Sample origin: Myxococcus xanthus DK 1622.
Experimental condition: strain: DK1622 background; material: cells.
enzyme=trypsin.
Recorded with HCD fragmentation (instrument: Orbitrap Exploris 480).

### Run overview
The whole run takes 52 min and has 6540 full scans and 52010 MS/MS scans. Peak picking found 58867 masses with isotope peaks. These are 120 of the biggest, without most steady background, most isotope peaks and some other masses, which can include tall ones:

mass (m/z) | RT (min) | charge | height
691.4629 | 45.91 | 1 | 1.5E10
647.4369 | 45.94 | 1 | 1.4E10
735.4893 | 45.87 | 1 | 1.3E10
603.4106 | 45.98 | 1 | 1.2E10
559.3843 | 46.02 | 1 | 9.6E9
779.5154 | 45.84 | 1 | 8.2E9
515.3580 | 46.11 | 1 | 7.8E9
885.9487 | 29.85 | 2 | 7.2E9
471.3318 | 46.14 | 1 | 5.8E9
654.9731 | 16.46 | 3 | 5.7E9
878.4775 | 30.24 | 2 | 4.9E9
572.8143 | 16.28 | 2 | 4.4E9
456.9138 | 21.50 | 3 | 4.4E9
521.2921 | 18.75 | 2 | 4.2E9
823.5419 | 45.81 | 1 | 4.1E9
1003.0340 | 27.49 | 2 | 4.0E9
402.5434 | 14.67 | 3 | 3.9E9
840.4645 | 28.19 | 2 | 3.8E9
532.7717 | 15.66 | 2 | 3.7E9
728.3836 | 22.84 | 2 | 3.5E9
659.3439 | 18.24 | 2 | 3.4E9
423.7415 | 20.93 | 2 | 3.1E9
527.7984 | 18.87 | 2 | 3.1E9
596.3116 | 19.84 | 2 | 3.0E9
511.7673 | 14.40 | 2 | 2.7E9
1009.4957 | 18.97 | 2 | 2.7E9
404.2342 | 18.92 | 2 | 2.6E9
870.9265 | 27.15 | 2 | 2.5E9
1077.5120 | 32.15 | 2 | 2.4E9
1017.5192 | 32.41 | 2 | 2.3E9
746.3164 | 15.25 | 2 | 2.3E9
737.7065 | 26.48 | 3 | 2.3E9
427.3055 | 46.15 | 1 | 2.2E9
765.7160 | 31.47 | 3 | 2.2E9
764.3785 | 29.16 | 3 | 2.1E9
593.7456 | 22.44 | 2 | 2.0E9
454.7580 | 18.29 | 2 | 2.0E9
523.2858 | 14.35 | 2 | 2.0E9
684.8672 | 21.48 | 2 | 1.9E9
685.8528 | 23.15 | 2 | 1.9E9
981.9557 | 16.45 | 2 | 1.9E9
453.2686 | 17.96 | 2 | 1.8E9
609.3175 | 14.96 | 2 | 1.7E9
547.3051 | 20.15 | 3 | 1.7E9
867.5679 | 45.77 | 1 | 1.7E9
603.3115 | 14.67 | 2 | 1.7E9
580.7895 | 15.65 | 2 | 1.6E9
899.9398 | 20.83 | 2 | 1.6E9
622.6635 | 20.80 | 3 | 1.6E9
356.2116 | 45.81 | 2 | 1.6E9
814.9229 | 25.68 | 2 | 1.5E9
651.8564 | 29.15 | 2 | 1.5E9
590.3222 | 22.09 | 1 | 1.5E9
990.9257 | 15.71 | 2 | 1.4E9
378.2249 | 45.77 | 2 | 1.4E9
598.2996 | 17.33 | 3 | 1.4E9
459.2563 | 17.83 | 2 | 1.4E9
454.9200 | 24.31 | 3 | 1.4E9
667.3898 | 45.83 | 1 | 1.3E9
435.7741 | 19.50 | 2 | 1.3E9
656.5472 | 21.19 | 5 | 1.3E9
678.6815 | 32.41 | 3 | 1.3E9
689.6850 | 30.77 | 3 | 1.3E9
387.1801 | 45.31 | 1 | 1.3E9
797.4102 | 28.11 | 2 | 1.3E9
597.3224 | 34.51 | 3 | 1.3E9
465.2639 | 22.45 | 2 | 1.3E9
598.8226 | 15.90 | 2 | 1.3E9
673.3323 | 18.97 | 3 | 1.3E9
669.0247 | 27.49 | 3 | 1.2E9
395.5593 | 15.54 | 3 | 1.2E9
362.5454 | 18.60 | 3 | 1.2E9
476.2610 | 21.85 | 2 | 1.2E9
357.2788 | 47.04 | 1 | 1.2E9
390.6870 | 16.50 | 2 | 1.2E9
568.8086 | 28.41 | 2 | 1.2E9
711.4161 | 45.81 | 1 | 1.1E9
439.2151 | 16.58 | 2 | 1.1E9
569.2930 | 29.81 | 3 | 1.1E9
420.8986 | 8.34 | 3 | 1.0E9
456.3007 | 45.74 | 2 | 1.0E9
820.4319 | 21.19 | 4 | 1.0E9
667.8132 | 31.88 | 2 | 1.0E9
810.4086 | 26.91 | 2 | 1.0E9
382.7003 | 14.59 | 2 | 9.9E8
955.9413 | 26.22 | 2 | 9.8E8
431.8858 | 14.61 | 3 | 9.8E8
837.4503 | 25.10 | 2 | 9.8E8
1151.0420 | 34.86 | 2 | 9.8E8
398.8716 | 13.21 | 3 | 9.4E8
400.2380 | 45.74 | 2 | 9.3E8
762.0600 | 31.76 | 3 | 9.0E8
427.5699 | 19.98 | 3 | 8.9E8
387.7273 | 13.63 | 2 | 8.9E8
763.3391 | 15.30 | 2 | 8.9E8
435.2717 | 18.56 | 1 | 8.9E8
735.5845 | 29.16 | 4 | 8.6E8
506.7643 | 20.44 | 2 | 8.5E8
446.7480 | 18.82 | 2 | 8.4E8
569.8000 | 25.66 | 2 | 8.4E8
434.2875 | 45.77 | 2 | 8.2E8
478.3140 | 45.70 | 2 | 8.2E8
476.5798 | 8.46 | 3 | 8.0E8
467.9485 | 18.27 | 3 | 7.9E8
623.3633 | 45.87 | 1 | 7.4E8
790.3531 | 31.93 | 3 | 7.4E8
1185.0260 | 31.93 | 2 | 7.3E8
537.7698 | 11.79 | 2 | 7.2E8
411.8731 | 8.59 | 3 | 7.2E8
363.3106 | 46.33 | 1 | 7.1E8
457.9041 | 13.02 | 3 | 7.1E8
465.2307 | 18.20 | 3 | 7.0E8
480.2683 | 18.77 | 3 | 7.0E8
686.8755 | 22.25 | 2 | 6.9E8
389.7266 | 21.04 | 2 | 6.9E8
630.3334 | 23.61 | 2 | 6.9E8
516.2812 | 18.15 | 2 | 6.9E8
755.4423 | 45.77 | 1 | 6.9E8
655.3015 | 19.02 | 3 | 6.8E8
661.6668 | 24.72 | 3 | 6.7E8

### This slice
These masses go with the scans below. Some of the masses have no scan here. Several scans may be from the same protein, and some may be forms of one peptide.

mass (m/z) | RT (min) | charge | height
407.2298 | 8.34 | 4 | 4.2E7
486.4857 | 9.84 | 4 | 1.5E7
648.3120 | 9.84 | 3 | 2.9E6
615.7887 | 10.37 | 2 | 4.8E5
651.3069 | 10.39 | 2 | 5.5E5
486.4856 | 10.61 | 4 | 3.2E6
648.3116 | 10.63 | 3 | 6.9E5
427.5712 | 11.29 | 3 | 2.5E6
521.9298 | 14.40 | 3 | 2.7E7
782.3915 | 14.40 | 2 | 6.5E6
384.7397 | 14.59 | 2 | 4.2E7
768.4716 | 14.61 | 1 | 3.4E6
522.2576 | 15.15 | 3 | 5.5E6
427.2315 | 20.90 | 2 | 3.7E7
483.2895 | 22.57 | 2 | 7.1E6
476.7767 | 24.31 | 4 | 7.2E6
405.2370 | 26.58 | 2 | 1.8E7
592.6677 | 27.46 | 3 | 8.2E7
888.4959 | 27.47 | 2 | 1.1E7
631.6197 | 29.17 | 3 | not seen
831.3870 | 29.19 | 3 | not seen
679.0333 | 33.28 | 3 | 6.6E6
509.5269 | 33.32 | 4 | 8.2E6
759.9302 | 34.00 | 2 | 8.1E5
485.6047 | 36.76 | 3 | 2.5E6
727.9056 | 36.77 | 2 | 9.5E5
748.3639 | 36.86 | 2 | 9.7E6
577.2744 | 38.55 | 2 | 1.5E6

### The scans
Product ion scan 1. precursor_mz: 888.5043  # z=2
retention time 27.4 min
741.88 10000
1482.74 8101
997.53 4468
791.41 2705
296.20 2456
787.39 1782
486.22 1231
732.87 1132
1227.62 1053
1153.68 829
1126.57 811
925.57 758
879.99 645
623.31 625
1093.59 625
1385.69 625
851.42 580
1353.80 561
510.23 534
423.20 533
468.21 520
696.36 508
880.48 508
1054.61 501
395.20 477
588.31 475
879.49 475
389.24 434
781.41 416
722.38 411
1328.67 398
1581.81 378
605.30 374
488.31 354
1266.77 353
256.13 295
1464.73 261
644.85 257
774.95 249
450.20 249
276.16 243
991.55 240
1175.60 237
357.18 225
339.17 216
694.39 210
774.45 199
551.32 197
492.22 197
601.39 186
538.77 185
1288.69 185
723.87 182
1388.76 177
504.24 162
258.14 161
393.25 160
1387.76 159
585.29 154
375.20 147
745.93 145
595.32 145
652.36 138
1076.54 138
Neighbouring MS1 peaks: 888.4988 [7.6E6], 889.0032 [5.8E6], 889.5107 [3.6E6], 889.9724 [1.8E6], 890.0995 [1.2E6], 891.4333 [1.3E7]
Explained peaks: y(2)+ 276.16 | y(3)+ 389.24 | y(4)+ 488.31 | y(5)+ 601.39 | y(8)+ 925.57 | y(9)+ 1054.61 | y(10)+ 1153.68 | y(11)+ 1266.77 | y(12)+ 1353.80 | y(13)++ 745.93 | y(14)++ 774.45 | b(4)+ 423.20 | b(5)+ 510.23 | b(6)+ 623.31 | b(7)+ 722.38 | b(8)+ 851.42 | b(10)+ 1076.54 | b(10)++ 538.77 | b(11)+ 1175.60 | b(11)++ 588.31 | b(12)+ 1288.69 | b(12)++ 644.85 | b(13)+ 1387.76 | b(13)++ 694.39 | b(5)-H2O+ 492.22 | b(6)-H2O+ 605.30 | a(3)+ 258.14 | a(4)+ 395.20 | a(6)+ 595.32 | precursor-H2O++ 879.49 | precursor-NH3++ 879.99 | y(14)++ iso1 774.95 | b(13)+ iso1 1388.76
Interpretation: LDGHSIVEPQVIVLEK
ID confidence: 0.90

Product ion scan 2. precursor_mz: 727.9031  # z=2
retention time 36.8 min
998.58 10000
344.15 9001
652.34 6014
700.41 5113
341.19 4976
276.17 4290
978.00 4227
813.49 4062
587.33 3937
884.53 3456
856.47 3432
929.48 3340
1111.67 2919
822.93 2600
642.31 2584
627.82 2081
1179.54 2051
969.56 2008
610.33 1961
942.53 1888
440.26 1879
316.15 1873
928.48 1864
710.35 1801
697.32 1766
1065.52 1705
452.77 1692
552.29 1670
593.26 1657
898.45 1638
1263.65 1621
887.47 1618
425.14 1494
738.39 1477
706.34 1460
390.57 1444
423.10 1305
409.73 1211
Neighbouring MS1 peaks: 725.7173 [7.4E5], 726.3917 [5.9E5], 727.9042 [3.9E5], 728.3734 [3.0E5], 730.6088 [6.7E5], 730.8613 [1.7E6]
Explained peaks: y(3)+ 341.19 | y(4)+ 440.26 | y(5)+ 587.33 | y(6)+ 700.41 | y(7)+ 813.49 | y(8)+ 884.53 | y(9)+ 998.58 | y(10)+ 1111.67 | b(3)+ 344.15 | b(6)+ 642.31 | a(3)+ 316.15
Interpretation: DDLLNALLFVHGK
ID confidence: 0.99

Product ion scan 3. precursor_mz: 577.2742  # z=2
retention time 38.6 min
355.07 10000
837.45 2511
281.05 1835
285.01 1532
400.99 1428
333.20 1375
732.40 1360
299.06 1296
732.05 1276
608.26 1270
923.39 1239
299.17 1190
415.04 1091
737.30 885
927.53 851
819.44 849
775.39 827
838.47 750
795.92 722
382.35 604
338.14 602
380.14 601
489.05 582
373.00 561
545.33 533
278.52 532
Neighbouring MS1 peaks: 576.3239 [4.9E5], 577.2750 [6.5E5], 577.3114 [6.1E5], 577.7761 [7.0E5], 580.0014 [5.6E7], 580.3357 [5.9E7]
Explained peaks: b(3)+ 380.14 | b(5)+ 608.26 | b(6)+ 737.30 | b(7)+ 923.39
Interpretation: YTDLDEWVL
ID confidence: 0.65

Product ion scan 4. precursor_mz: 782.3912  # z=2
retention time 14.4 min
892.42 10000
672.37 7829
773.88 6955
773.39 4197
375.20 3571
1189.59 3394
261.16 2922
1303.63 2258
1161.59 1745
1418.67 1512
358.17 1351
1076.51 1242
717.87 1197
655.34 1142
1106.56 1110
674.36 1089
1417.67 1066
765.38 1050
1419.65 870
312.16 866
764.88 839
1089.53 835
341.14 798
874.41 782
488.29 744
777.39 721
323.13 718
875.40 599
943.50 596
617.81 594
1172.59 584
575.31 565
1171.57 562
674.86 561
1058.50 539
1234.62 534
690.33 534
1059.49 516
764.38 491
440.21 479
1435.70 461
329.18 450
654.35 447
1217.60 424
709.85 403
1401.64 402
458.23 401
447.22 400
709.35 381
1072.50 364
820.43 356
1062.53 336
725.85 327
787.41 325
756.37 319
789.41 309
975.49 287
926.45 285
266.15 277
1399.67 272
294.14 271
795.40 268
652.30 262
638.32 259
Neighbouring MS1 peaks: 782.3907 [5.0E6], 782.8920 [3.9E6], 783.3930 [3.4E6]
Explained peaks: y(2)+ 261.16 | y(3)+ 375.20 | y(4)+ 488.29 | y(5)+ 575.31 | y(6)+ 672.37 | y(8)+ 943.50 | y(9)+ 1106.56 | y(10)+ 1234.62 | y(10)++ 617.81 | y(12)++ 717.87 | b(4)+ 458.23 | b(6)+ 777.39 | b(7)+ 892.42 | b(9)+ 1076.51 | b(10)+ 1189.59 | b(11)+ 1303.63 | b(12)+ 1417.67 | y(3)-NH3+ 358.17 | y(6)-H2O+ 654.35 | y(6)-NH3+ 655.34 | y(9)-NH3+ 1089.53 | y(10)-NH3+ 1217.60 | b(3)-H2O+ 312.16 | b(4)-H2O+ 440.21 | b(7)-H2O+ 874.41 | b(7)-NH3+ 875.40 | b(9)-H2O+ 1058.50 | b(9)-NH3+ 1059.49 | b(10)-H2O+ 1171.57 | b(12)-H2O+ 1399.67 | a(10)+ 1161.59 | precursor-H2O++ 773.39 | precursor-NH3++ 773.88 | internal SLQ 329.18 | b(12)+ iso1 1418.67
Interpretation: ESLQYRDPSINNK
ID confidence: 0.99

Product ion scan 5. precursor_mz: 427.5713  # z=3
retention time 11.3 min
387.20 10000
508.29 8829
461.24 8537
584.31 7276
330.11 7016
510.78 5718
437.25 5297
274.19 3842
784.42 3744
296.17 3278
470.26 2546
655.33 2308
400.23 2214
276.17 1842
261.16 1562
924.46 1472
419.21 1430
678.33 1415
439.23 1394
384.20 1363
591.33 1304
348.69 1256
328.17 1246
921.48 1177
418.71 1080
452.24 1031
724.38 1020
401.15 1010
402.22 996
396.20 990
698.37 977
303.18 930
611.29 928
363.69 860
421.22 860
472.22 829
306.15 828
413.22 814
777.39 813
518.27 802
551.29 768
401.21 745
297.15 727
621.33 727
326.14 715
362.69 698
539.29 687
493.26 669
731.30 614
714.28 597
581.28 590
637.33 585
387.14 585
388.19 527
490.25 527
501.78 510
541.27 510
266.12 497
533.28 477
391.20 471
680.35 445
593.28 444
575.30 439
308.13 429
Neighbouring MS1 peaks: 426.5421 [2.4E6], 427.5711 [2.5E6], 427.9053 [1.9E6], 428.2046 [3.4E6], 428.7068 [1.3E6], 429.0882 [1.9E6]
Explained peaks: y(4)+ 470.26 | y(7)+ 784.42 | y(8)+ 921.48 | y(8)++ 461.24 | y(9)++ 510.78 | y(10)++ 584.31 | b(2)+ 261.16 | y(7)-NH3++ 384.20 | y(8)-H2O++ 452.24 | y(9)-H2O++ 501.78 | y(10)-H2O++ 575.30
Interpretation: LFVHGKEPEPK
ID confidence: 0.99

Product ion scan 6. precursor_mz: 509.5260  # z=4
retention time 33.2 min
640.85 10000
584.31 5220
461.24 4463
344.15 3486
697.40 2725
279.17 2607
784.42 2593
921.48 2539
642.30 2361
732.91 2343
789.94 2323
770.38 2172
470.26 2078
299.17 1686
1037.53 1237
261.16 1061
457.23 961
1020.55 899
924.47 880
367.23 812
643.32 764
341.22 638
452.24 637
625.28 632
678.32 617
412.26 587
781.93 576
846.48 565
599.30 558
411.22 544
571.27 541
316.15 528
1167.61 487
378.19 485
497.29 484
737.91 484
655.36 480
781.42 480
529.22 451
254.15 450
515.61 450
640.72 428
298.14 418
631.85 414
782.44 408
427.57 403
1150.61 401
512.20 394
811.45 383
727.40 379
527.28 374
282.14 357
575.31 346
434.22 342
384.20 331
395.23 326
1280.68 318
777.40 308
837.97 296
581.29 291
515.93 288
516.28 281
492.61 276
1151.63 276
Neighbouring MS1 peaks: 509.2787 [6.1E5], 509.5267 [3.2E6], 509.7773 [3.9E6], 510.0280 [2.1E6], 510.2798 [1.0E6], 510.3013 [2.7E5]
Against scan 2, the neutral mass is about 580.28 Da heavier. Shared peaks include scan 2's b(3)+ and b(6)+. Shifted by that mass: scan 2's y(3)+ to 921.48 (y(8)+ here), y(4)+ to 1020.55 (y(9)+ here), y(5)+ to 1167.61 (y(10)+ here).
Explained peaks: y(4)+ 470.26 | y(5)+ 599.30 | y(6)+ 727.40 | y(7)+ 784.42 | y(8)+ 921.48 | y(8)++ 461.24 | y(9)+ 1020.55 | y(10)+ 1167.61 | y(10)++ 584.31 | y(11)++ 640.85 | y(11)+++ 427.57 | y(12)++ 697.40 | y(13)++ 732.91 | y(14)++ 789.94 | y(15)++ 846.48 | b(3)+ 344.15 | b(4)+ 457.23 | b(5)+ 571.27 | b(6)+ 642.30 | y(5)-H2O+ 581.29 | y(7)-NH3++ 384.20 | y(8)-H2O++ 452.24 | y(10)-H2O++ 575.31 | y(11)-H2O++ 631.85 | y(14)-NH3++ 781.42 | b(6)-NH3+ 625.28 | a(3)+ 316.15 | internal LF 261.16 | internal LNA 299.17 | internal LLN 341.22 | internal LLNA 412.26 | internal LFVH 497.29
Interpretation: DDLLNALLFVHGKEPEPK
ID confidence: 0.99

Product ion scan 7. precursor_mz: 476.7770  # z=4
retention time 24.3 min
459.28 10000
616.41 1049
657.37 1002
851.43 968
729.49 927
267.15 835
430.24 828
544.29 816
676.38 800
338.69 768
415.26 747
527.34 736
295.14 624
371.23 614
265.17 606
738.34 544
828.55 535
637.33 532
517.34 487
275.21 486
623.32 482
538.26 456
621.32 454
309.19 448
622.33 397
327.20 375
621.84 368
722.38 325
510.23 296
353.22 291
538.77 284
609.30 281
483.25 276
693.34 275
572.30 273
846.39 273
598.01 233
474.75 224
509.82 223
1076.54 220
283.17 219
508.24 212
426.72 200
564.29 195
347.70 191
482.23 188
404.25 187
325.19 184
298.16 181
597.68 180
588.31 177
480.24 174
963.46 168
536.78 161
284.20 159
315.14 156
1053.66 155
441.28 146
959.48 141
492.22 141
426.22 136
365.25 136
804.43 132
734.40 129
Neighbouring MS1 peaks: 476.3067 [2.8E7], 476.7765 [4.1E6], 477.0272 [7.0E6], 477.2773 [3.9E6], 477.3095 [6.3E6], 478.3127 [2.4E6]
Compared with scan 1, the neutral mass is about 128.08 Da heavier. Shared peaks include scan 1's b(5)+, b(6)+, b(7)+, b(8)+, b(10)+, b(10)++ and b(11)++. Moved by the same mass: scan 1's y(4)+ to 616.41 (y(5)+ here), y(5)+ to 729.49 (y(6)+ here), y(8)+ to 1053.66 (y(9)+ here).
Explained peaks: y(2)+ 275.21 | y(3)+ 404.25 | y(4)+ 517.34 | y(5)+ 616.41 | y(6)+ 729.49 | y(6)++ 365.25 | y(7)+ 828.55 | y(9)+ 1053.66 | y(9)++ 527.34 | y(16)+++ 597.68 | b(5)+ 510.23 | b(6)+ 623.32 | b(7)+ 722.38 | b(8)+ 851.43 | b(8)++ 426.22 | b(9)++ 474.75 | b(10)+ 1076.54 | b(10)++ 538.77 | b(11)++ 588.31 | b(5)-H2O+ 492.22 | internal PQV 325.19 | internal LEK-H2O 353.22 | internal LEK 371.23 | y(16)+++ iso1 598.01
Interpretation: LDGHSIVEPQVIVLEKK
ID confidence: 0.99
Apparently also in the isolation window: RMYGLLENQFR, charge 3, m/z 476.25; its peaks: b(4)+ 508.24 | y(4)+ 564.29 | b(5)+ 621.32 | y(5)+ 693.34 | b(6)+ 734.40

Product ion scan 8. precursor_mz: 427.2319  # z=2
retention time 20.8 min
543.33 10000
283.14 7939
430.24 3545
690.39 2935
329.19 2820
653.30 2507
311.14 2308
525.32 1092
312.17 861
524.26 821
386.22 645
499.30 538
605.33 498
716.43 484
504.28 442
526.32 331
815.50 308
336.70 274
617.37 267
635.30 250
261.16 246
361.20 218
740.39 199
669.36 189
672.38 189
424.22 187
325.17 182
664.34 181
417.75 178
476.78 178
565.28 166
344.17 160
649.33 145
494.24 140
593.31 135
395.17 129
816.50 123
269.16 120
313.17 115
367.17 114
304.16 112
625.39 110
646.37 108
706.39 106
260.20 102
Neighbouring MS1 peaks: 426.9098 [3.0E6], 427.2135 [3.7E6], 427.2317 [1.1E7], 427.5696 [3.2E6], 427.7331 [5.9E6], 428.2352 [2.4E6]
Explained peaks: y(3)+ 329.19 | y(4)+ 430.24 | y(5)+ 543.33 | y(6)+ 690.39 | b(2)+ 311.14 | b(3)+ 424.22 | y(6)-H2O+ 672.38 | y(6)-H2O++ 336.70 | a(2)+ 283.14 | internal FL 261.16
Interpretation: YFLTPGR
ID confidence: 0.99
Apparently also in the isolation window: AGEAHVVLSLER, charge 3, m/z 427.57; its peaks: y(2)+ 304.16 | y(4)+ 504.28 | b(6)+ 565.28 | y(5)+ 617.37 | b(7)+ 664.34 | y(6)+ 716.43 | y(7)+ 815.50

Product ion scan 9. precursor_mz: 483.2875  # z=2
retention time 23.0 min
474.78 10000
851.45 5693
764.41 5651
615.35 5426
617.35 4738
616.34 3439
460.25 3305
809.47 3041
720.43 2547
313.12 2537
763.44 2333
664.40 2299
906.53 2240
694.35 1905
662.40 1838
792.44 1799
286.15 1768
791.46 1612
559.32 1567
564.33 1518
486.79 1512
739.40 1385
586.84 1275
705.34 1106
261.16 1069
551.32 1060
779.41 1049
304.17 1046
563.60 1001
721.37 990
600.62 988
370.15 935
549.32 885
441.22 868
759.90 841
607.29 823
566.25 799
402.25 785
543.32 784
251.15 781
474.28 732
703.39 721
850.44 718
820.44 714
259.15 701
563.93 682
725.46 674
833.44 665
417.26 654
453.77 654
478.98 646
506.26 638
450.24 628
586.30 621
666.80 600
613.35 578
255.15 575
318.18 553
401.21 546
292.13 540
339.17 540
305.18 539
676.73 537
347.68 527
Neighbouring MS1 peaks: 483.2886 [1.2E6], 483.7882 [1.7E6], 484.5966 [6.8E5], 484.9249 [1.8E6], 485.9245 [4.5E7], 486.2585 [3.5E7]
Explained peaks: y(4)+ 402.25 | y(5)+ 549.32 | y(6)+ 662.40 | y(7)+ 809.47 | b(3)+ 417.26 | b(4)+ 564.33 | b(6)+ 720.43 | b(7)+ 791.46 | y(3)-NH3+ 286.15 | y(7)-NH3+ 792.44 | b(6)-NH3+ 703.39 | precursor-H2O++ 474.28 | precursor-NH3++ 474.78 | internal FVG 304.17
Interpretation: RFLFVGAR
ID confidence: 0.99
Apparently also in the isolation window: LSFGVGVER, charge 2, m/z 482.27; its peaks: y(4)+ 460.25 | y(5)+ 559.32 | y(6)+ 616.34 | y(8)+ 850.44

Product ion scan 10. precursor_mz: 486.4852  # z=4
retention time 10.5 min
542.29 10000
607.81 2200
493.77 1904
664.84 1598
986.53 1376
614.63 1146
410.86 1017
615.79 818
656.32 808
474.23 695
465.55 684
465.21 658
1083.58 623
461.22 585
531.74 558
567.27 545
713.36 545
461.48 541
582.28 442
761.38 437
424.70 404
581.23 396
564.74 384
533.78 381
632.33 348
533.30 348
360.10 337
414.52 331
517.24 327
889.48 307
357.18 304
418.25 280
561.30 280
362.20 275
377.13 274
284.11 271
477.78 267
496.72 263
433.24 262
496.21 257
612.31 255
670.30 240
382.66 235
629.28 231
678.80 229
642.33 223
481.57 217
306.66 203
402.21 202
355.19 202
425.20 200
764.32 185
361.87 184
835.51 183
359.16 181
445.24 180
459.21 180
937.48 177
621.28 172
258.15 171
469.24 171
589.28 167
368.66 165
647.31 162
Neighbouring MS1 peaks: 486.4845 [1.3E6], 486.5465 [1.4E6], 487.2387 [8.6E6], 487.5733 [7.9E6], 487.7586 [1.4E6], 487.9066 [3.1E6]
Explained peaks: y(7)++ 424.70 | y(8)++ 474.23 | y(9)++ 531.74 | y(10)++ 567.27 | y(11)++ 615.79 | y(11)+++ 410.86 | y(16)+++ 582.28 | y(17)+++ 614.63 | y(17)++++ 461.22 | b(6)+ 642.33 | b(7)+ 713.36 | b(7)++ 357.18 | a(3)+ 258.15 | y(17)++++ iso1 461.48
Interpretation: TPSRAEAPADVASEDDRR
ID confidence: 0.90
Apparently also in the isolation window: MNMPPKEAQASQK, charge 3, m/z 487.24; its peaks: y(3)+ 362.20 | b(3)+ 377.13 | y(4)+ 433.24 | y(7)+ 761.38 | y(9)+ 986.53 | y(10)+ 1083.58

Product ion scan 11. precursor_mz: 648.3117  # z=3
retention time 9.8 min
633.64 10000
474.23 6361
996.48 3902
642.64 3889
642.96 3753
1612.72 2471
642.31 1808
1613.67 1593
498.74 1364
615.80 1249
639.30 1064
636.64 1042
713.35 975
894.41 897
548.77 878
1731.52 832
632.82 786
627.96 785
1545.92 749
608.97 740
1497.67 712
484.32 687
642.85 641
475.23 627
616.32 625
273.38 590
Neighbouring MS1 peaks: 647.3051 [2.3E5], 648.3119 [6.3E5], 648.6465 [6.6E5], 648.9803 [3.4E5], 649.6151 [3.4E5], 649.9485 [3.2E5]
The same neutral mass as scan 10, in a different charge state. The peaks in common include scan 10's b(6)+, b(7)+, y(8)++ and y(11)++.
Explained peaks: y(8)++ 474.23 | y(11)++ 615.80 | b(6)+ 642.31 | b(7)+ 713.35 | b(10)+ 996.48 | b(10)++ 498.74 | b(15)+ 1497.67 | b(16)+ 1612.72 | precursor-NH3+++ 642.64
Interpretation: TPSRAEAPADVASEDDRR
ID confidence: 0.90

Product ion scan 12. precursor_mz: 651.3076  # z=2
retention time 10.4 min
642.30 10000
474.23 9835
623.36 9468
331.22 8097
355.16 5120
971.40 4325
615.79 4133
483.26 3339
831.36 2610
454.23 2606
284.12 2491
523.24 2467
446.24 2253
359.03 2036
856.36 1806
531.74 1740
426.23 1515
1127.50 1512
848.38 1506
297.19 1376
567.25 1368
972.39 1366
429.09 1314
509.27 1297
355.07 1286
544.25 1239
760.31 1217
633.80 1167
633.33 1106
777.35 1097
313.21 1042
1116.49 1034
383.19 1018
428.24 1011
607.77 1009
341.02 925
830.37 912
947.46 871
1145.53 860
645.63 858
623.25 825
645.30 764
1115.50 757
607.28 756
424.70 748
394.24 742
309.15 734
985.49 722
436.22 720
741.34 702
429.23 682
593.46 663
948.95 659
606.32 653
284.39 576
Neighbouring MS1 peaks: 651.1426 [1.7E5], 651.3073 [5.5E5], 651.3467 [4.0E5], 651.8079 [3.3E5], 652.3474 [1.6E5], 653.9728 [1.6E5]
Relative to scan 10, this peptide measures about 641.31 Da lighter. The peaks in common include scan 10's y(7)++, y(8)++, y(9)++, y(10)++ and y(11)++.
Explained peaks: y(2)+ 331.22 | y(3)+ 446.24 | y(6)+ 777.35 | y(7)+ 848.38 | y(7)++ 424.70 | y(8)+ 947.46 | y(8)++ 474.23 | y(9)++ 531.74 | y(10)++ 567.25 | y(11)++ 615.79 | b(4)+ 355.16 | b(5)+ 454.23 | b(8)+ 741.34 | b(9)+ 856.36 | b(10)+ 971.40 | b(11)+ 1127.50 | y(2)-H2O+ 313.21 | y(3)-H2O+ 428.24 | y(3)-NH3+ 429.23 | y(4)-NH3+ 544.25 | y(6)-NH3+ 760.31 | y(7)-H2O+ 830.37 | y(7)-NH3+ 831.36 | y(10)-H2O+ 1115.50 | y(10)-NH3+ 1116.49 | y(11)-NH3++ 607.28 | b(5)-H2O+ 436.22 | a(5)+ 426.23 | precursor-H2O++ 642.30 | internal PAD 284.12 | internal PADV 383.19
Interpretation: APADVASEDDRR
ID confidence: 0.99

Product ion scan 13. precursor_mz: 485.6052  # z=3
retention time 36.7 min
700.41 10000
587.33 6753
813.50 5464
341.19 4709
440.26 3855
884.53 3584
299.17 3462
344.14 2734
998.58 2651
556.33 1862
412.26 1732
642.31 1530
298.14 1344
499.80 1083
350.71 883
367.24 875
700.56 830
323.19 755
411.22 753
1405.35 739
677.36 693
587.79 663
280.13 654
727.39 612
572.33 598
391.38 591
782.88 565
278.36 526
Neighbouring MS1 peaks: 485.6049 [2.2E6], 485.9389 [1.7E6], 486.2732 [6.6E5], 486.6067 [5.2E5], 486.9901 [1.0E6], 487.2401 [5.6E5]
Same neutral mass as scan 2, in a different charge state and at about the same time. The peaks in common include scan 2's b(6)+, y(3)+, y(4)+, y(5)+, y(6)+, y(7)+, y(8)+ and y(9)+.
Explained peaks: y(3)+ 341.19 | y(4)+ 440.26 | y(5)+ 587.33 | y(6)+ 700.41 | y(6)++ 350.71 | y(7)+ 813.50 | y(8)+ 884.53 | y(9)+ 998.58 | y(9)++ 499.80 | y(10)++ 556.33 | b(3)+ 344.14 | b(6)+ 642.31 | y(3)-H2O+ 323.19 | internal LNA 299.17 | internal LLNA 412.26
Interpretation: DDLLNALLFVHGK
ID confidence: 0.99

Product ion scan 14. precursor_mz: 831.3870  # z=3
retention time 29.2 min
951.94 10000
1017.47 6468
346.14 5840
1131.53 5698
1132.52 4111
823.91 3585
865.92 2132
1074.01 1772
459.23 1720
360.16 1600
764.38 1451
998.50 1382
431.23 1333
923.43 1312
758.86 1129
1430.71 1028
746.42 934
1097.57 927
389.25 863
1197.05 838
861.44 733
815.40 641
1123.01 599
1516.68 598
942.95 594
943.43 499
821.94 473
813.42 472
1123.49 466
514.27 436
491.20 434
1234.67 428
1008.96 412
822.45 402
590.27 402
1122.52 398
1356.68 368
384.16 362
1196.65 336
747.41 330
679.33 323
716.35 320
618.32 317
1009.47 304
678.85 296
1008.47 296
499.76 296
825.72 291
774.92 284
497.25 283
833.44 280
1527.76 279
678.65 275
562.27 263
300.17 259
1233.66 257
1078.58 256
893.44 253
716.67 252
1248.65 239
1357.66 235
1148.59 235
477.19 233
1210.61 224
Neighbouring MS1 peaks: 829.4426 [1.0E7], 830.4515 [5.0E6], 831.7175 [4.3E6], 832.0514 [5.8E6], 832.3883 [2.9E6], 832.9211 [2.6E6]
Explained peaks: y(3)+ 389.25 | y(5)+ 618.32 | y(6)+ 746.42 | y(7)+ 861.44 | y(7)++ 431.23 | y(8)+ 998.50 | y(8)++ 499.76 | y(9)+ 1097.57 | y(10)+ 1196.65 | y(11)+ 1356.68 | y(11)++ 678.85 | y(12)+ 1516.68 | y(12)++ 758.86 | y(13)++ 815.40 | y(14)++ 865.92 | y(15)++ 923.43 | y(16)++ 951.94 | y(17)++ 1017.47 | y(18)++ 1074.01 | y(19)++ 1131.53 | y(20)++ 1197.05 | b(3)+ 346.14 | b(4)+ 459.23 | b(5)+ 590.27 | y(16)-H2O++ 942.95 | y(16)-NH3++ 943.43 | y(17)-H2O++ 1008.47 | y(17)-NH3++ 1008.96 | y(19)-H2O++ 1122.52 | y(19)-NH3++ 1123.01 | a(5)+ 562.27 | precursor-NH3+++ 825.72 | internal MDL 360.16 | internal MDLM 491.20
Interpretation: VMDLMGDTLC(cam)C(cam)VVHDKNDLTR
ID confidence: 0.99

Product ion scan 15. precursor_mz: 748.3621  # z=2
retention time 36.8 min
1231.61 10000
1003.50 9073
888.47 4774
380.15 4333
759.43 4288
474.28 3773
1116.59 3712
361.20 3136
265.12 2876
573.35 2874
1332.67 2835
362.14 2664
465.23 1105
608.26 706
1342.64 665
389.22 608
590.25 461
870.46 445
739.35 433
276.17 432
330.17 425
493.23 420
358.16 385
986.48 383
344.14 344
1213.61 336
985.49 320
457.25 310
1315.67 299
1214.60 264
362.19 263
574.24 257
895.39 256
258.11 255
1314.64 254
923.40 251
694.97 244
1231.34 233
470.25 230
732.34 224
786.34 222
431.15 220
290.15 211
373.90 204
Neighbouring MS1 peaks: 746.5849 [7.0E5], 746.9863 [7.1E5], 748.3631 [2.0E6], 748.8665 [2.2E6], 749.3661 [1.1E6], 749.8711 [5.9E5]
Explained peaks: y(2)+ 361.20 | y(3)+ 474.28 | y(4)+ 573.35 | y(5)+ 759.43 | y(6)+ 888.47 | y(7)+ 1003.50 | y(8)+ 1116.59 | y(9)+ 1231.61 | y(10)+ 1332.67 | b(2)+ 265.12 | b(3)+ 380.15 | b(4)+ 493.23 | b(5)+ 608.26 | y(3)-NH3+ 457.25 | y(6)-H2O+ 870.46 | y(7)-H2O+ 985.49 | y(9)-H2O+ 1213.61 | y(10)-H2O+ 1314.64 | b(3)-H2O+ 362.14 | b(5)-H2O+ 590.25 | a(4)+ 465.23 | internal TDL 330.17 | internal DLD 344.14 | internal LDE 358.16 | internal DEW 431.15
Interpretation: YTDLDEWVLWR
ID confidence: 0.99

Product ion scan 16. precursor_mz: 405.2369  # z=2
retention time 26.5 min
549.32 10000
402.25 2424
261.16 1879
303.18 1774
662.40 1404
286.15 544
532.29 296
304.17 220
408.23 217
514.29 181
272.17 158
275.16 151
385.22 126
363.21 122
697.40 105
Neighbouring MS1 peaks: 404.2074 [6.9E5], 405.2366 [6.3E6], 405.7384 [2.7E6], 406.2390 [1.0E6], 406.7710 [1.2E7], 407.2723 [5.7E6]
Against scan 9, this peptide measures about 156.10 Da lighter. Shared peaks include that scan's y(4)+, y(5)+ and y(6)+. Moved by the same mass: scan 9's b(3)+ to 261.16 (b(2)+ here), b(4)+ to 408.23 (b(3)+ here).
Explained peaks: y(3)+ 303.18 | y(4)+ 402.25 | y(5)+ 549.32 | y(5)++ 275.16 | y(6)+ 662.40 | b(2)+ 261.16 | b(3)+ 408.23 | y(3)-NH3+ 286.15 | y(4)-NH3+ 385.22 | y(5)-NH3+ 532.29
Interpretation: FLFVGAR
ID confidence: 0.99

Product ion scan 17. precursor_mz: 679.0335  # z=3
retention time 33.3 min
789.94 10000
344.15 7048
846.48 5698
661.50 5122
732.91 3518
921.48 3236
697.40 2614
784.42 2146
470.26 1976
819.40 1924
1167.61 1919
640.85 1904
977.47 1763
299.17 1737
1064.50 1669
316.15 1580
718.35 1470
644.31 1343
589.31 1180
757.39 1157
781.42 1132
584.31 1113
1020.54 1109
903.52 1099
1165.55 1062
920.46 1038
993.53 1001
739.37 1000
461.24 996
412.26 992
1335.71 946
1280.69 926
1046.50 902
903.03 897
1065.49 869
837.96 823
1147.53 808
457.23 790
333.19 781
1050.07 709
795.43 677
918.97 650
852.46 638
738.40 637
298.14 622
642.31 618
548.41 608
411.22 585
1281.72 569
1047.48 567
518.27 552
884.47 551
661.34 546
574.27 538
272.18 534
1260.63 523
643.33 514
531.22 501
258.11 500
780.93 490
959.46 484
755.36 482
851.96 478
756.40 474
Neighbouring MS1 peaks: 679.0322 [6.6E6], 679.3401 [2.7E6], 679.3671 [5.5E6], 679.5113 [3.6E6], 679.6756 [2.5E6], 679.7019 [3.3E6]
The same neutral mass as scan 6, in a different charge state and at about the same time. The peaks in common include scan 6's y(9)+, y(10)+, y(10)++, y(11)++, y(12)++, y(13)++, y(14)++ and y(15)++.
Explained peaks: y(4)+ 470.26 | y(7)+ 784.42 | y(8)+ 921.48 | y(8)++ 461.24 | y(9)+ 1020.54 | y(10)+ 1167.61 | y(10)++ 584.31 | y(11)+ 1280.69 | y(11)++ 640.85 | y(12)++ 697.40 | y(13)++ 732.91 | y(14)++ 789.94 | y(15)++ 846.48 | y(16)++ 903.03 | b(3)+ 344.15 | b(4)+ 457.23 | b(6)+ 642.31 | y(14)-H2O++ 780.93 | y(14)-NH3++ 781.42 | y(15)-NH3++ 837.96 | a(3)+ 316.15 | internal LNA 299.17 | internal LLNA 412.26
Interpretation: DDLLNALLFVHGKEPEPK
ID confidence: 0.99
Apparently also in the isolation window: INTQWLLTSGTTEANAWK, charge 3, m/z 678.68; its peaks: y(2)+ 333.19 | y(4)+ 518.27 | y(5)+ 589.31 | y(6)+ 718.35 | b(6)+ 756.40 | y(7)+ 819.40 | y(9)+ 977.47 | y(10)+ 1064.50 | y(11)+ 1165.55

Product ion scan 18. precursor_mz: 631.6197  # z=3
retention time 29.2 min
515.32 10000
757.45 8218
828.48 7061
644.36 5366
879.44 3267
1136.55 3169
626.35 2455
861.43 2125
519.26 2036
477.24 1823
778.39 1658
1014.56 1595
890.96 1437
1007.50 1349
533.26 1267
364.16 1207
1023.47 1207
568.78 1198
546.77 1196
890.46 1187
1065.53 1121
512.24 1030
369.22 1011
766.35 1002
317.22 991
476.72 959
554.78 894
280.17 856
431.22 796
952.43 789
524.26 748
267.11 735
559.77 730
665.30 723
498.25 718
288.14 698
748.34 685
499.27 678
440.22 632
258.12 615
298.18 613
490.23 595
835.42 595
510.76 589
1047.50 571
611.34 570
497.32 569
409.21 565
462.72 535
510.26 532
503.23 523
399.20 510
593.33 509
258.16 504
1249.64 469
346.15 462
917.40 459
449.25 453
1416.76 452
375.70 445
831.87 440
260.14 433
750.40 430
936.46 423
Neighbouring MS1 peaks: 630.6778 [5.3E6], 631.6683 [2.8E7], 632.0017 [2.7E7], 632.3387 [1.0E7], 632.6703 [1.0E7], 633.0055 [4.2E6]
Against scan 14, the neutral mass is about 599.30 Da lighter. Shared peaks include scan 14's b(3)+. Shifted by that mass, divided by the ion's charge: scan 14's y(8)+ to 399.20 (y(3)+ here), y(19)++ to 831.87 (y(14)++ here).
Explained peaks: y(3)+ 399.20 | y(7)+ 917.40 | y(14)++ 831.87 | b(3)+ 346.15
Interpretation: VMDLMGDTLC(cam)C(cam)VVHDK
ID confidence: 0.90
Apparently also in the isolation window: LPEHPGFTWAIEPTVAK, charge 3, m/z 631.67; its peaks: y(3)+ 317.22 | b(4)+ 477.24 | y(5)+ 515.32 | y(6)+ 644.36 | y(7)+ 757.45 | b(7)+ 778.39 | y(8)+ 828.48 | b(8)+ 879.44 | y(9)+ 1014.56 | b(10)+ 1136.55 | b(11)+ 1249.64 | y(13)+ 1416.76

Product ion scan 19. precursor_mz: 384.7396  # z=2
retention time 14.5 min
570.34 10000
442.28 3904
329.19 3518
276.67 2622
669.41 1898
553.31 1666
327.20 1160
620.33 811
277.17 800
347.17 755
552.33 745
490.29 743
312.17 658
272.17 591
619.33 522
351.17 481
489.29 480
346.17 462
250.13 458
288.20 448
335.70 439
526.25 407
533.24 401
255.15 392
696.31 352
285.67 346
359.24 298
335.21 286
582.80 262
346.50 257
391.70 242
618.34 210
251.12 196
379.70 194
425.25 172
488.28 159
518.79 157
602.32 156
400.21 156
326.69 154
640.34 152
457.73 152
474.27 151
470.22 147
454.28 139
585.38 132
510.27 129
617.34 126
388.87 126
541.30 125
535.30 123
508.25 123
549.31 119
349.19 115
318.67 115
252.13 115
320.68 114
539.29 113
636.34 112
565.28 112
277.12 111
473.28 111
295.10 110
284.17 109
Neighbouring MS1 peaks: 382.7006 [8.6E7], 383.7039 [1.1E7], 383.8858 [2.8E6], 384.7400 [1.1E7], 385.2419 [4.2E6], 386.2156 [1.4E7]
Explained peaks: y(2)+ 272.17 | y(3)+ 329.19 | y(4)+ 442.28 | y(5)+ 570.34 | y(5)++ 285.67 | y(6)+ 669.41 | y(6)++ 335.21 | b(3)+ 327.20 | y(2)-NH3+ 255.15 | y(3)-NH3+ 312.17 | y(4)-NH3+ 425.25 | y(5)-NH3+ 553.31 | y(6)-NH3++ 326.69
Interpretation: VVQIGPR
ID confidence: 0.99

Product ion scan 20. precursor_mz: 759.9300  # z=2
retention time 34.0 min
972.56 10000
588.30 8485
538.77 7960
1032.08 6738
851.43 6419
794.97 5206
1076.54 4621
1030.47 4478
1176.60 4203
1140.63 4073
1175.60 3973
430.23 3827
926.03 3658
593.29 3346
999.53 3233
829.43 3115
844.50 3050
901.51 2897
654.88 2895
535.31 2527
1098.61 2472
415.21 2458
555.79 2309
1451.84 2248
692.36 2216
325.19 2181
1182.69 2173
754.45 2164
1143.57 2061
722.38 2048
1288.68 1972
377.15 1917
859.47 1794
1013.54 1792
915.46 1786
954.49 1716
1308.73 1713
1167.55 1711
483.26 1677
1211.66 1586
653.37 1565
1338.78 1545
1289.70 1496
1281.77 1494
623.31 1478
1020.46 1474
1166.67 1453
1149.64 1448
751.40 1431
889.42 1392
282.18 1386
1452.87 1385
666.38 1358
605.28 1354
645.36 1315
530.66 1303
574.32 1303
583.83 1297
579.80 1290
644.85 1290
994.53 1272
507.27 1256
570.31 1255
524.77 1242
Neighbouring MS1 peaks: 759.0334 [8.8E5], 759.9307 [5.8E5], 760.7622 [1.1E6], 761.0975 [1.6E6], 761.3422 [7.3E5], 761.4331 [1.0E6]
Against scan 1, the neutral mass is about 257.15 Da lighter. Recurring here: scan 1's b(7)+, b(8)+, b(10)+, b(10)++, b(11)+, b(11)++, b(12)+ and b(12)++.
Explained peaks: b(6)+ 623.31 | b(7)+ 722.38 | b(8)+ 851.43 | b(10)+ 1076.54 | b(10)++ 538.77 | b(11)+ 1175.60 | b(11)++ 588.30 | b(12)+ 1288.68 | b(12)++ 644.85 | b(11)-NH3++ 579.80 | internal PQV 325.19 | b(12)++ iso1 645.36 | b(11)+ iso1 1176.60
Interpretation: LDGHSIVEPQVIVL
ID confidence: 0.65

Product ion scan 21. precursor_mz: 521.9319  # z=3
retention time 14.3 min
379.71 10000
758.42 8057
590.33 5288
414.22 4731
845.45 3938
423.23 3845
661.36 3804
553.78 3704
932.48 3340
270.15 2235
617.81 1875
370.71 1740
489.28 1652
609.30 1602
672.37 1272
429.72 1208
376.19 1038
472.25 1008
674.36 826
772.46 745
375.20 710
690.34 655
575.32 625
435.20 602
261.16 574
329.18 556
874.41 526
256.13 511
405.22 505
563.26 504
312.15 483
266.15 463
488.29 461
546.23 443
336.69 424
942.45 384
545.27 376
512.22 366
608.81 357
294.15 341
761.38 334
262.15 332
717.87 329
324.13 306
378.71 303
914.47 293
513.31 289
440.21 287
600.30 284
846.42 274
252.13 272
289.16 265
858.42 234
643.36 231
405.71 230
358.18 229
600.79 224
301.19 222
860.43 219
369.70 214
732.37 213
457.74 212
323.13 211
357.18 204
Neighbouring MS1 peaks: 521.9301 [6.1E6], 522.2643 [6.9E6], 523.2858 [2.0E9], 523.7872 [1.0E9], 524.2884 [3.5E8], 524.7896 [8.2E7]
Same neutral mass as scan 4, at another charge and at about the same time. Shared peaks include that scan's y(2)+, y(3)+, y(4)+, y(5)+, y(6)+, y(10)++ and y(12)++.
Explained peaks: y(2)+ 261.16 | y(3)+ 375.20 | y(4)+ 488.29 | y(5)+ 575.32 | y(6)+ 672.37 | y(6)++ 336.69 | y(8)++ 472.25 | y(9)++ 553.78 | y(10)++ 617.81 | y(11)++ 674.36 | y(12)++ 717.87 | y(3)-NH3+ 358.18 | y(9)-NH3++ 545.27 | y(10)-H2O++ 608.81 | y(10)-NH3++ 609.30 | b(3)-H2O+ 312.15 | b(4)-H2O+ 440.21 | b(7)-H2O+ 874.41 | internal SLQ 329.18 | internal YRD 435.20 | internal QYRD 563.26
Interpretation: ESLQYRDPSINNK
ID confidence: 0.99

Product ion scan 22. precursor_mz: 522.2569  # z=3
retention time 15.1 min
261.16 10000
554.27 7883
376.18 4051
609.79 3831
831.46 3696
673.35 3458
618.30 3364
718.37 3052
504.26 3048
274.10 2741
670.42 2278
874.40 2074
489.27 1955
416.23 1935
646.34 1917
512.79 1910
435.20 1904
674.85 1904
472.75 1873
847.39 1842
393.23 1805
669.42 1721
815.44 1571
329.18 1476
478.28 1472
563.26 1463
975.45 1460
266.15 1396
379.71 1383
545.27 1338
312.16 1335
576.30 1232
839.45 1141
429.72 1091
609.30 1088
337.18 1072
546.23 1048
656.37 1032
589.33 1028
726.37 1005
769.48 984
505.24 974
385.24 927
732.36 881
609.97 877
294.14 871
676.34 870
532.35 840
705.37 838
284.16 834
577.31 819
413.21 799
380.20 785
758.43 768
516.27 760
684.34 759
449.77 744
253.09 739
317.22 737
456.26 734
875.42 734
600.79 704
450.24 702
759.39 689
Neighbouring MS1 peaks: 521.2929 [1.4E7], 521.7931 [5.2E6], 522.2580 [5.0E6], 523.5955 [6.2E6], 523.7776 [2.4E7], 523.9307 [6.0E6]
Compared with scan 21, this peptide measures about 0.97 Da heavier. Recurring here: scan 21's y(2)+. Shifted by that mass, divided by the ion's charge: scan 21's y(3)+ to 376.18, y(4)+ to 489.27, y(5)+ to 576.30, y(6)+ to 673.35, y(6)++ to 337.18.
Explained peaks: y(2)+ 261.16 | y(3)+ 376.18 | y(4)+ 489.27 | y(5)+ 576.30 | y(6)+ 673.35 | y(6)++ 337.18 | y(8)++ 472.75 | y(9)++ 554.27 | y(10)++ 618.30 | y(11)++ 674.85 | y(11)+++ 450.24 | y(12)++ 718.37 | y(9)-H2O++ 545.27 | y(10)-H2O++ 609.30 | y(10)-NH3++ 609.79 | b(3)-H2O+ 312.16 | b(7)-H2O+ 874.40 | internal SLQ 329.18 | internal DPSI 413.21 | internal YRD 435.20 | internal QYRD 563.26
Interpretation: ESLQYRDPSIN(deam)NK
ID confidence: 0.95
Lower-ranked matches: ESLQYRDPSINN(deam)K [0.05]
Too few site-determining ions to place the modification firmly.

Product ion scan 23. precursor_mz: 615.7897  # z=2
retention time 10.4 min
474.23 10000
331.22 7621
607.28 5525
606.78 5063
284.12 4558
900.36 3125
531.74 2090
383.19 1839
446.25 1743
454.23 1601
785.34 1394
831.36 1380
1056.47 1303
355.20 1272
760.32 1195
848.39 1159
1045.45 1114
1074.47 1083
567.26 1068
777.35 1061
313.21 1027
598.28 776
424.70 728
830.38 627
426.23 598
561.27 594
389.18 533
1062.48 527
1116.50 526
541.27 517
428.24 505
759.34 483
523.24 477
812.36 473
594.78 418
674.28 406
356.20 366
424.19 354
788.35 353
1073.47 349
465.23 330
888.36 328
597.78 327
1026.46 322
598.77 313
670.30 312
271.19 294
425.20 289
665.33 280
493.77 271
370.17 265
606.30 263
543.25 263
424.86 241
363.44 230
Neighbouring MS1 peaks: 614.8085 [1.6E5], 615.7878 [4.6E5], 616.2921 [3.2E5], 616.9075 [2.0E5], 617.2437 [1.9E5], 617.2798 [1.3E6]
Against scan 12, this peptide measures about 71.04 Da lighter. The two peak together, so the shorter may have broken off the longer in the ion source. Recurring here: scan 12's y(2)+, y(3)+, y(6)+, y(7)+, y(7)++, y(8)++, y(9)++ and y(10)++. Moved by the same mass: scan 12's b(4)+ to 284.12 (b(3)+ here), b(5)+ to 383.19 (b(4)+ here), b(8)+ to 670.30 (b(7)+ here), b(9)+ to 785.34 (b(8)+ here), b(10)+ to 900.36 (b(9)+ here).
Explained peaks: y(2)+ 331.22 | y(3)+ 446.25 | y(4)+ 561.27 | y(6)+ 777.35 | y(6)++ 389.18 | y(7)+ 848.39 | y(7)++ 424.70 | y(8)++ 474.23 | y(9)+ 1062.48 | y(9)++ 531.74 | y(10)++ 567.26 | b(3)+ 284.12 | b(4)+ 383.19 | b(5)+ 454.23 | b(6)+ 541.27 | b(7)+ 670.30 | b(8)+ 785.34 | b(9)+ 900.36 | b(10)+ 1056.47 | y(2)-H2O+ 313.21 | y(3)-H2O+ 428.24 | y(4)-H2O+ 543.25 | y(6)-H2O+ 759.34 | y(6)-NH3+ 760.32 | y(7)-H2O+ 830.38 | y(7)-NH3+ 831.36 | y(8)-H2O++ 465.23 | y(9)-NH3+ 1045.45 | y(9)-NH3++ 523.24 | y(10)-NH3+ 1116.50 | a(5)+ 426.23 | precursor-H2O++ 606.78 | precursor-NH3++ 607.28
Interpretation: PADVASEDDRR
ID confidence: 0.99

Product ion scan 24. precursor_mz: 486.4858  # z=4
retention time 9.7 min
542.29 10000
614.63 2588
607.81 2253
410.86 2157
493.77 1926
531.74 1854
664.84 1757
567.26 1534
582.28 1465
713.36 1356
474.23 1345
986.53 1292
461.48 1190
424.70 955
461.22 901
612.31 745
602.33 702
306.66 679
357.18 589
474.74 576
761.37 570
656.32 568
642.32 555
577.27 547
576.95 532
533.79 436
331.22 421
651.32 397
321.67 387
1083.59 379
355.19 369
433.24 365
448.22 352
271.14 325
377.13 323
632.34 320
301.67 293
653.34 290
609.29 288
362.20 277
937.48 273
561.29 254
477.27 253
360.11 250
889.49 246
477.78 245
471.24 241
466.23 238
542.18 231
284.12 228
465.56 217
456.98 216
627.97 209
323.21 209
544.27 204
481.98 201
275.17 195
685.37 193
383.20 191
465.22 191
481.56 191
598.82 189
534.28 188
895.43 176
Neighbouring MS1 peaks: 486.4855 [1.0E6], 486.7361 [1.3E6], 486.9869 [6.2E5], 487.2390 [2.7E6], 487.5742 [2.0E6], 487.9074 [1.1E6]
Same neutral mass as scan 11, at another charge and at about the same time. Recurring here: that scan's b(6)+, b(7)+ and y(8)++.
Explained peaks: y(2)+ 331.22 | y(7)++ 424.70 | y(8)++ 474.23 | y(9)++ 531.74 | y(10)++ 567.26 | y(11)+++ 410.86 | y(16)+++ 582.28 | y(17)+++ 614.63 | y(17)++++ 461.22 | b(6)+ 642.32 | b(6)++ 321.67 | b(7)+ 713.36 | b(7)++ 357.18 | y(8)-H2O++ 465.22 | precursor-H2O++++ 481.98 | internal PSRAEA 612.31 | y(17)++++ iso1 461.48
Interpretation: TPSRAEAPADVASEDDRR
ID confidence: 0.99
Apparently also in the isolation window: MNMPPKEAQASQK, charge 3, m/z 487.24; its peaks: y(2)+ 275.17 | y(3)+ 362.20 | y(4)+ 433.24 | y(6)+ 632.34 | y(9)+ 986.53 | y(10)+ 1083.59

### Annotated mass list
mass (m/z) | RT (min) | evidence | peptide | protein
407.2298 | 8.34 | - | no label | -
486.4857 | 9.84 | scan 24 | TPSRAEAPADVASEDDRR | Calcineurin-like phosphoesterase domain-containing protein (Q1D4R2)
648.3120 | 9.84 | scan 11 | TPSRAEAPADVASEDDRR | Calcineurin-like phosphoesterase domain-containing protein (Q1D4R2)
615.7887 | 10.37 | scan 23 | PADVASEDDRR | Calcineurin-like phosphoesterase domain-containing protein (Q1D4R2)
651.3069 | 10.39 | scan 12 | APADVASEDDRR | Calcineurin-like phosphoesterase domain-containing protein (Q1D4R2)
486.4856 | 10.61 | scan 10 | TPSRAEAPADVASEDDRR | Calcineurin-like phosphoesterase domain-containing protein (Q1D4R2)
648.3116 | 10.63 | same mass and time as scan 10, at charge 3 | TPSRAEAPADVASEDDRR | Calcineurin-like phosphoesterase domain-containing protein (Q1D4R2)
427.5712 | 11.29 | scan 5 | LFVHGKEPEPK | Calcineurin-like phosphoesterase domain-containing protein (Q1D4R2)
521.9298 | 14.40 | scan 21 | ESLQYRDPSINNK | Calcineurin-like phosphoesterase domain-containing protein (Q1D4R2)
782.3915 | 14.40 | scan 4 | ESLQYRDPSINNK | Calcineurin-like phosphoesterase domain-containing protein (Q1D4R2)
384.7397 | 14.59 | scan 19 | VVQIGPR | Calcineurin-like phosphoesterase domain-containing protein (Q1D4R2)
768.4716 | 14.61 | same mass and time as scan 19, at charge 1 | VVQIGPR | Calcineurin-like phosphoesterase domain-containing protein (Q1D4R2)
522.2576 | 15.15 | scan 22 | ESLQYRDPSIN(deam)NK (site uncertain) | Calcineurin-like phosphoesterase domain-containing protein (Q1D4R2)
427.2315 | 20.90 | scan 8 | YFLTPGR | Calcineurin-like phosphoesterase domain-containing protein (Q1D4R2)
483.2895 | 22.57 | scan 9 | RFLFVGAR | Calcineurin-like phosphoesterase domain-containing protein (Q1D4R2)
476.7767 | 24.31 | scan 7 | LDGHSIVEPQVIVLEKK | Calcineurin-like phosphoesterase domain-containing protein (Q1D4R2)
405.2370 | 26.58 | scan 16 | FLFVGAR | Calcineurin-like phosphoesterase domain-containing protein (Q1D4R2)
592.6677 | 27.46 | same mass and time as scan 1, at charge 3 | LDGHSIVEPQVIVLEK | Calcineurin-like phosphoesterase domain-containing protein (Q1D4R2)
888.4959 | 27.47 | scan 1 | LDGHSIVEPQVIVLEK | Calcineurin-like phosphoesterase domain-containing protein (Q1D4R2)
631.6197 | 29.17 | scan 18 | VMDLMGDTLC(cam)C(cam)VVHDK | Calcineurin-like phosphoesterase domain-containing protein (Q1D4R2)
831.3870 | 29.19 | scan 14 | VMDLMGDTLC(cam)C(cam)VVHDKNDLTR | Calcineurin-like phosphoesterase domain-containing protein (Q1D4R2)
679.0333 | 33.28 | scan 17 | DDLLNALLFVHGKEPEPK | Calcineurin-like phosphoesterase domain-containing protein (Q1D4R2)
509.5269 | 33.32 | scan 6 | DDLLNALLFVHGKEPEPK | Calcineurin-like phosphoesterase domain-containing protein (Q1D4R2)
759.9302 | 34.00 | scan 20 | LDGHSIVEPQVIVL (uncertain) | Calcineurin-like phosphoesterase domain-containing protein (Q1D4R2), if the peptide is right
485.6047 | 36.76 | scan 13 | DDLLNALLFVHGK | Calcineurin-like phosphoesterase domain-containing protein (Q1D4R2)
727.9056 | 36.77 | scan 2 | DDLLNALLFVHGK | Calcineurin-like phosphoesterase domain-containing protein (Q1D4R2)
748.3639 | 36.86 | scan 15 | YTDLDEWVLWR | Calcineurin-like phosphoesterase domain-containing protein (Q1D4R2)
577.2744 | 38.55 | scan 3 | YTDLDEWVL (uncertain) | Calcineurin-like phosphoesterase domain-containing protein (Q1D4R2), if the peptide is right

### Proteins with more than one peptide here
- Scans 1, 2, 4, 5, 6, 7, 8, 9, 10, 11, 12, 13, 14, 15, 16, 17, 18, 19, 21, 22, 23 and 24: 16 peptides of Calcineurin-like phosphoesterase domain-containing protein (MXAN_4186, Q1D4R2). These scans cover residues 29-47, 79-96, 109-174 and 200-216 of its 223 residues. Scans 3 and 20 may belong here too.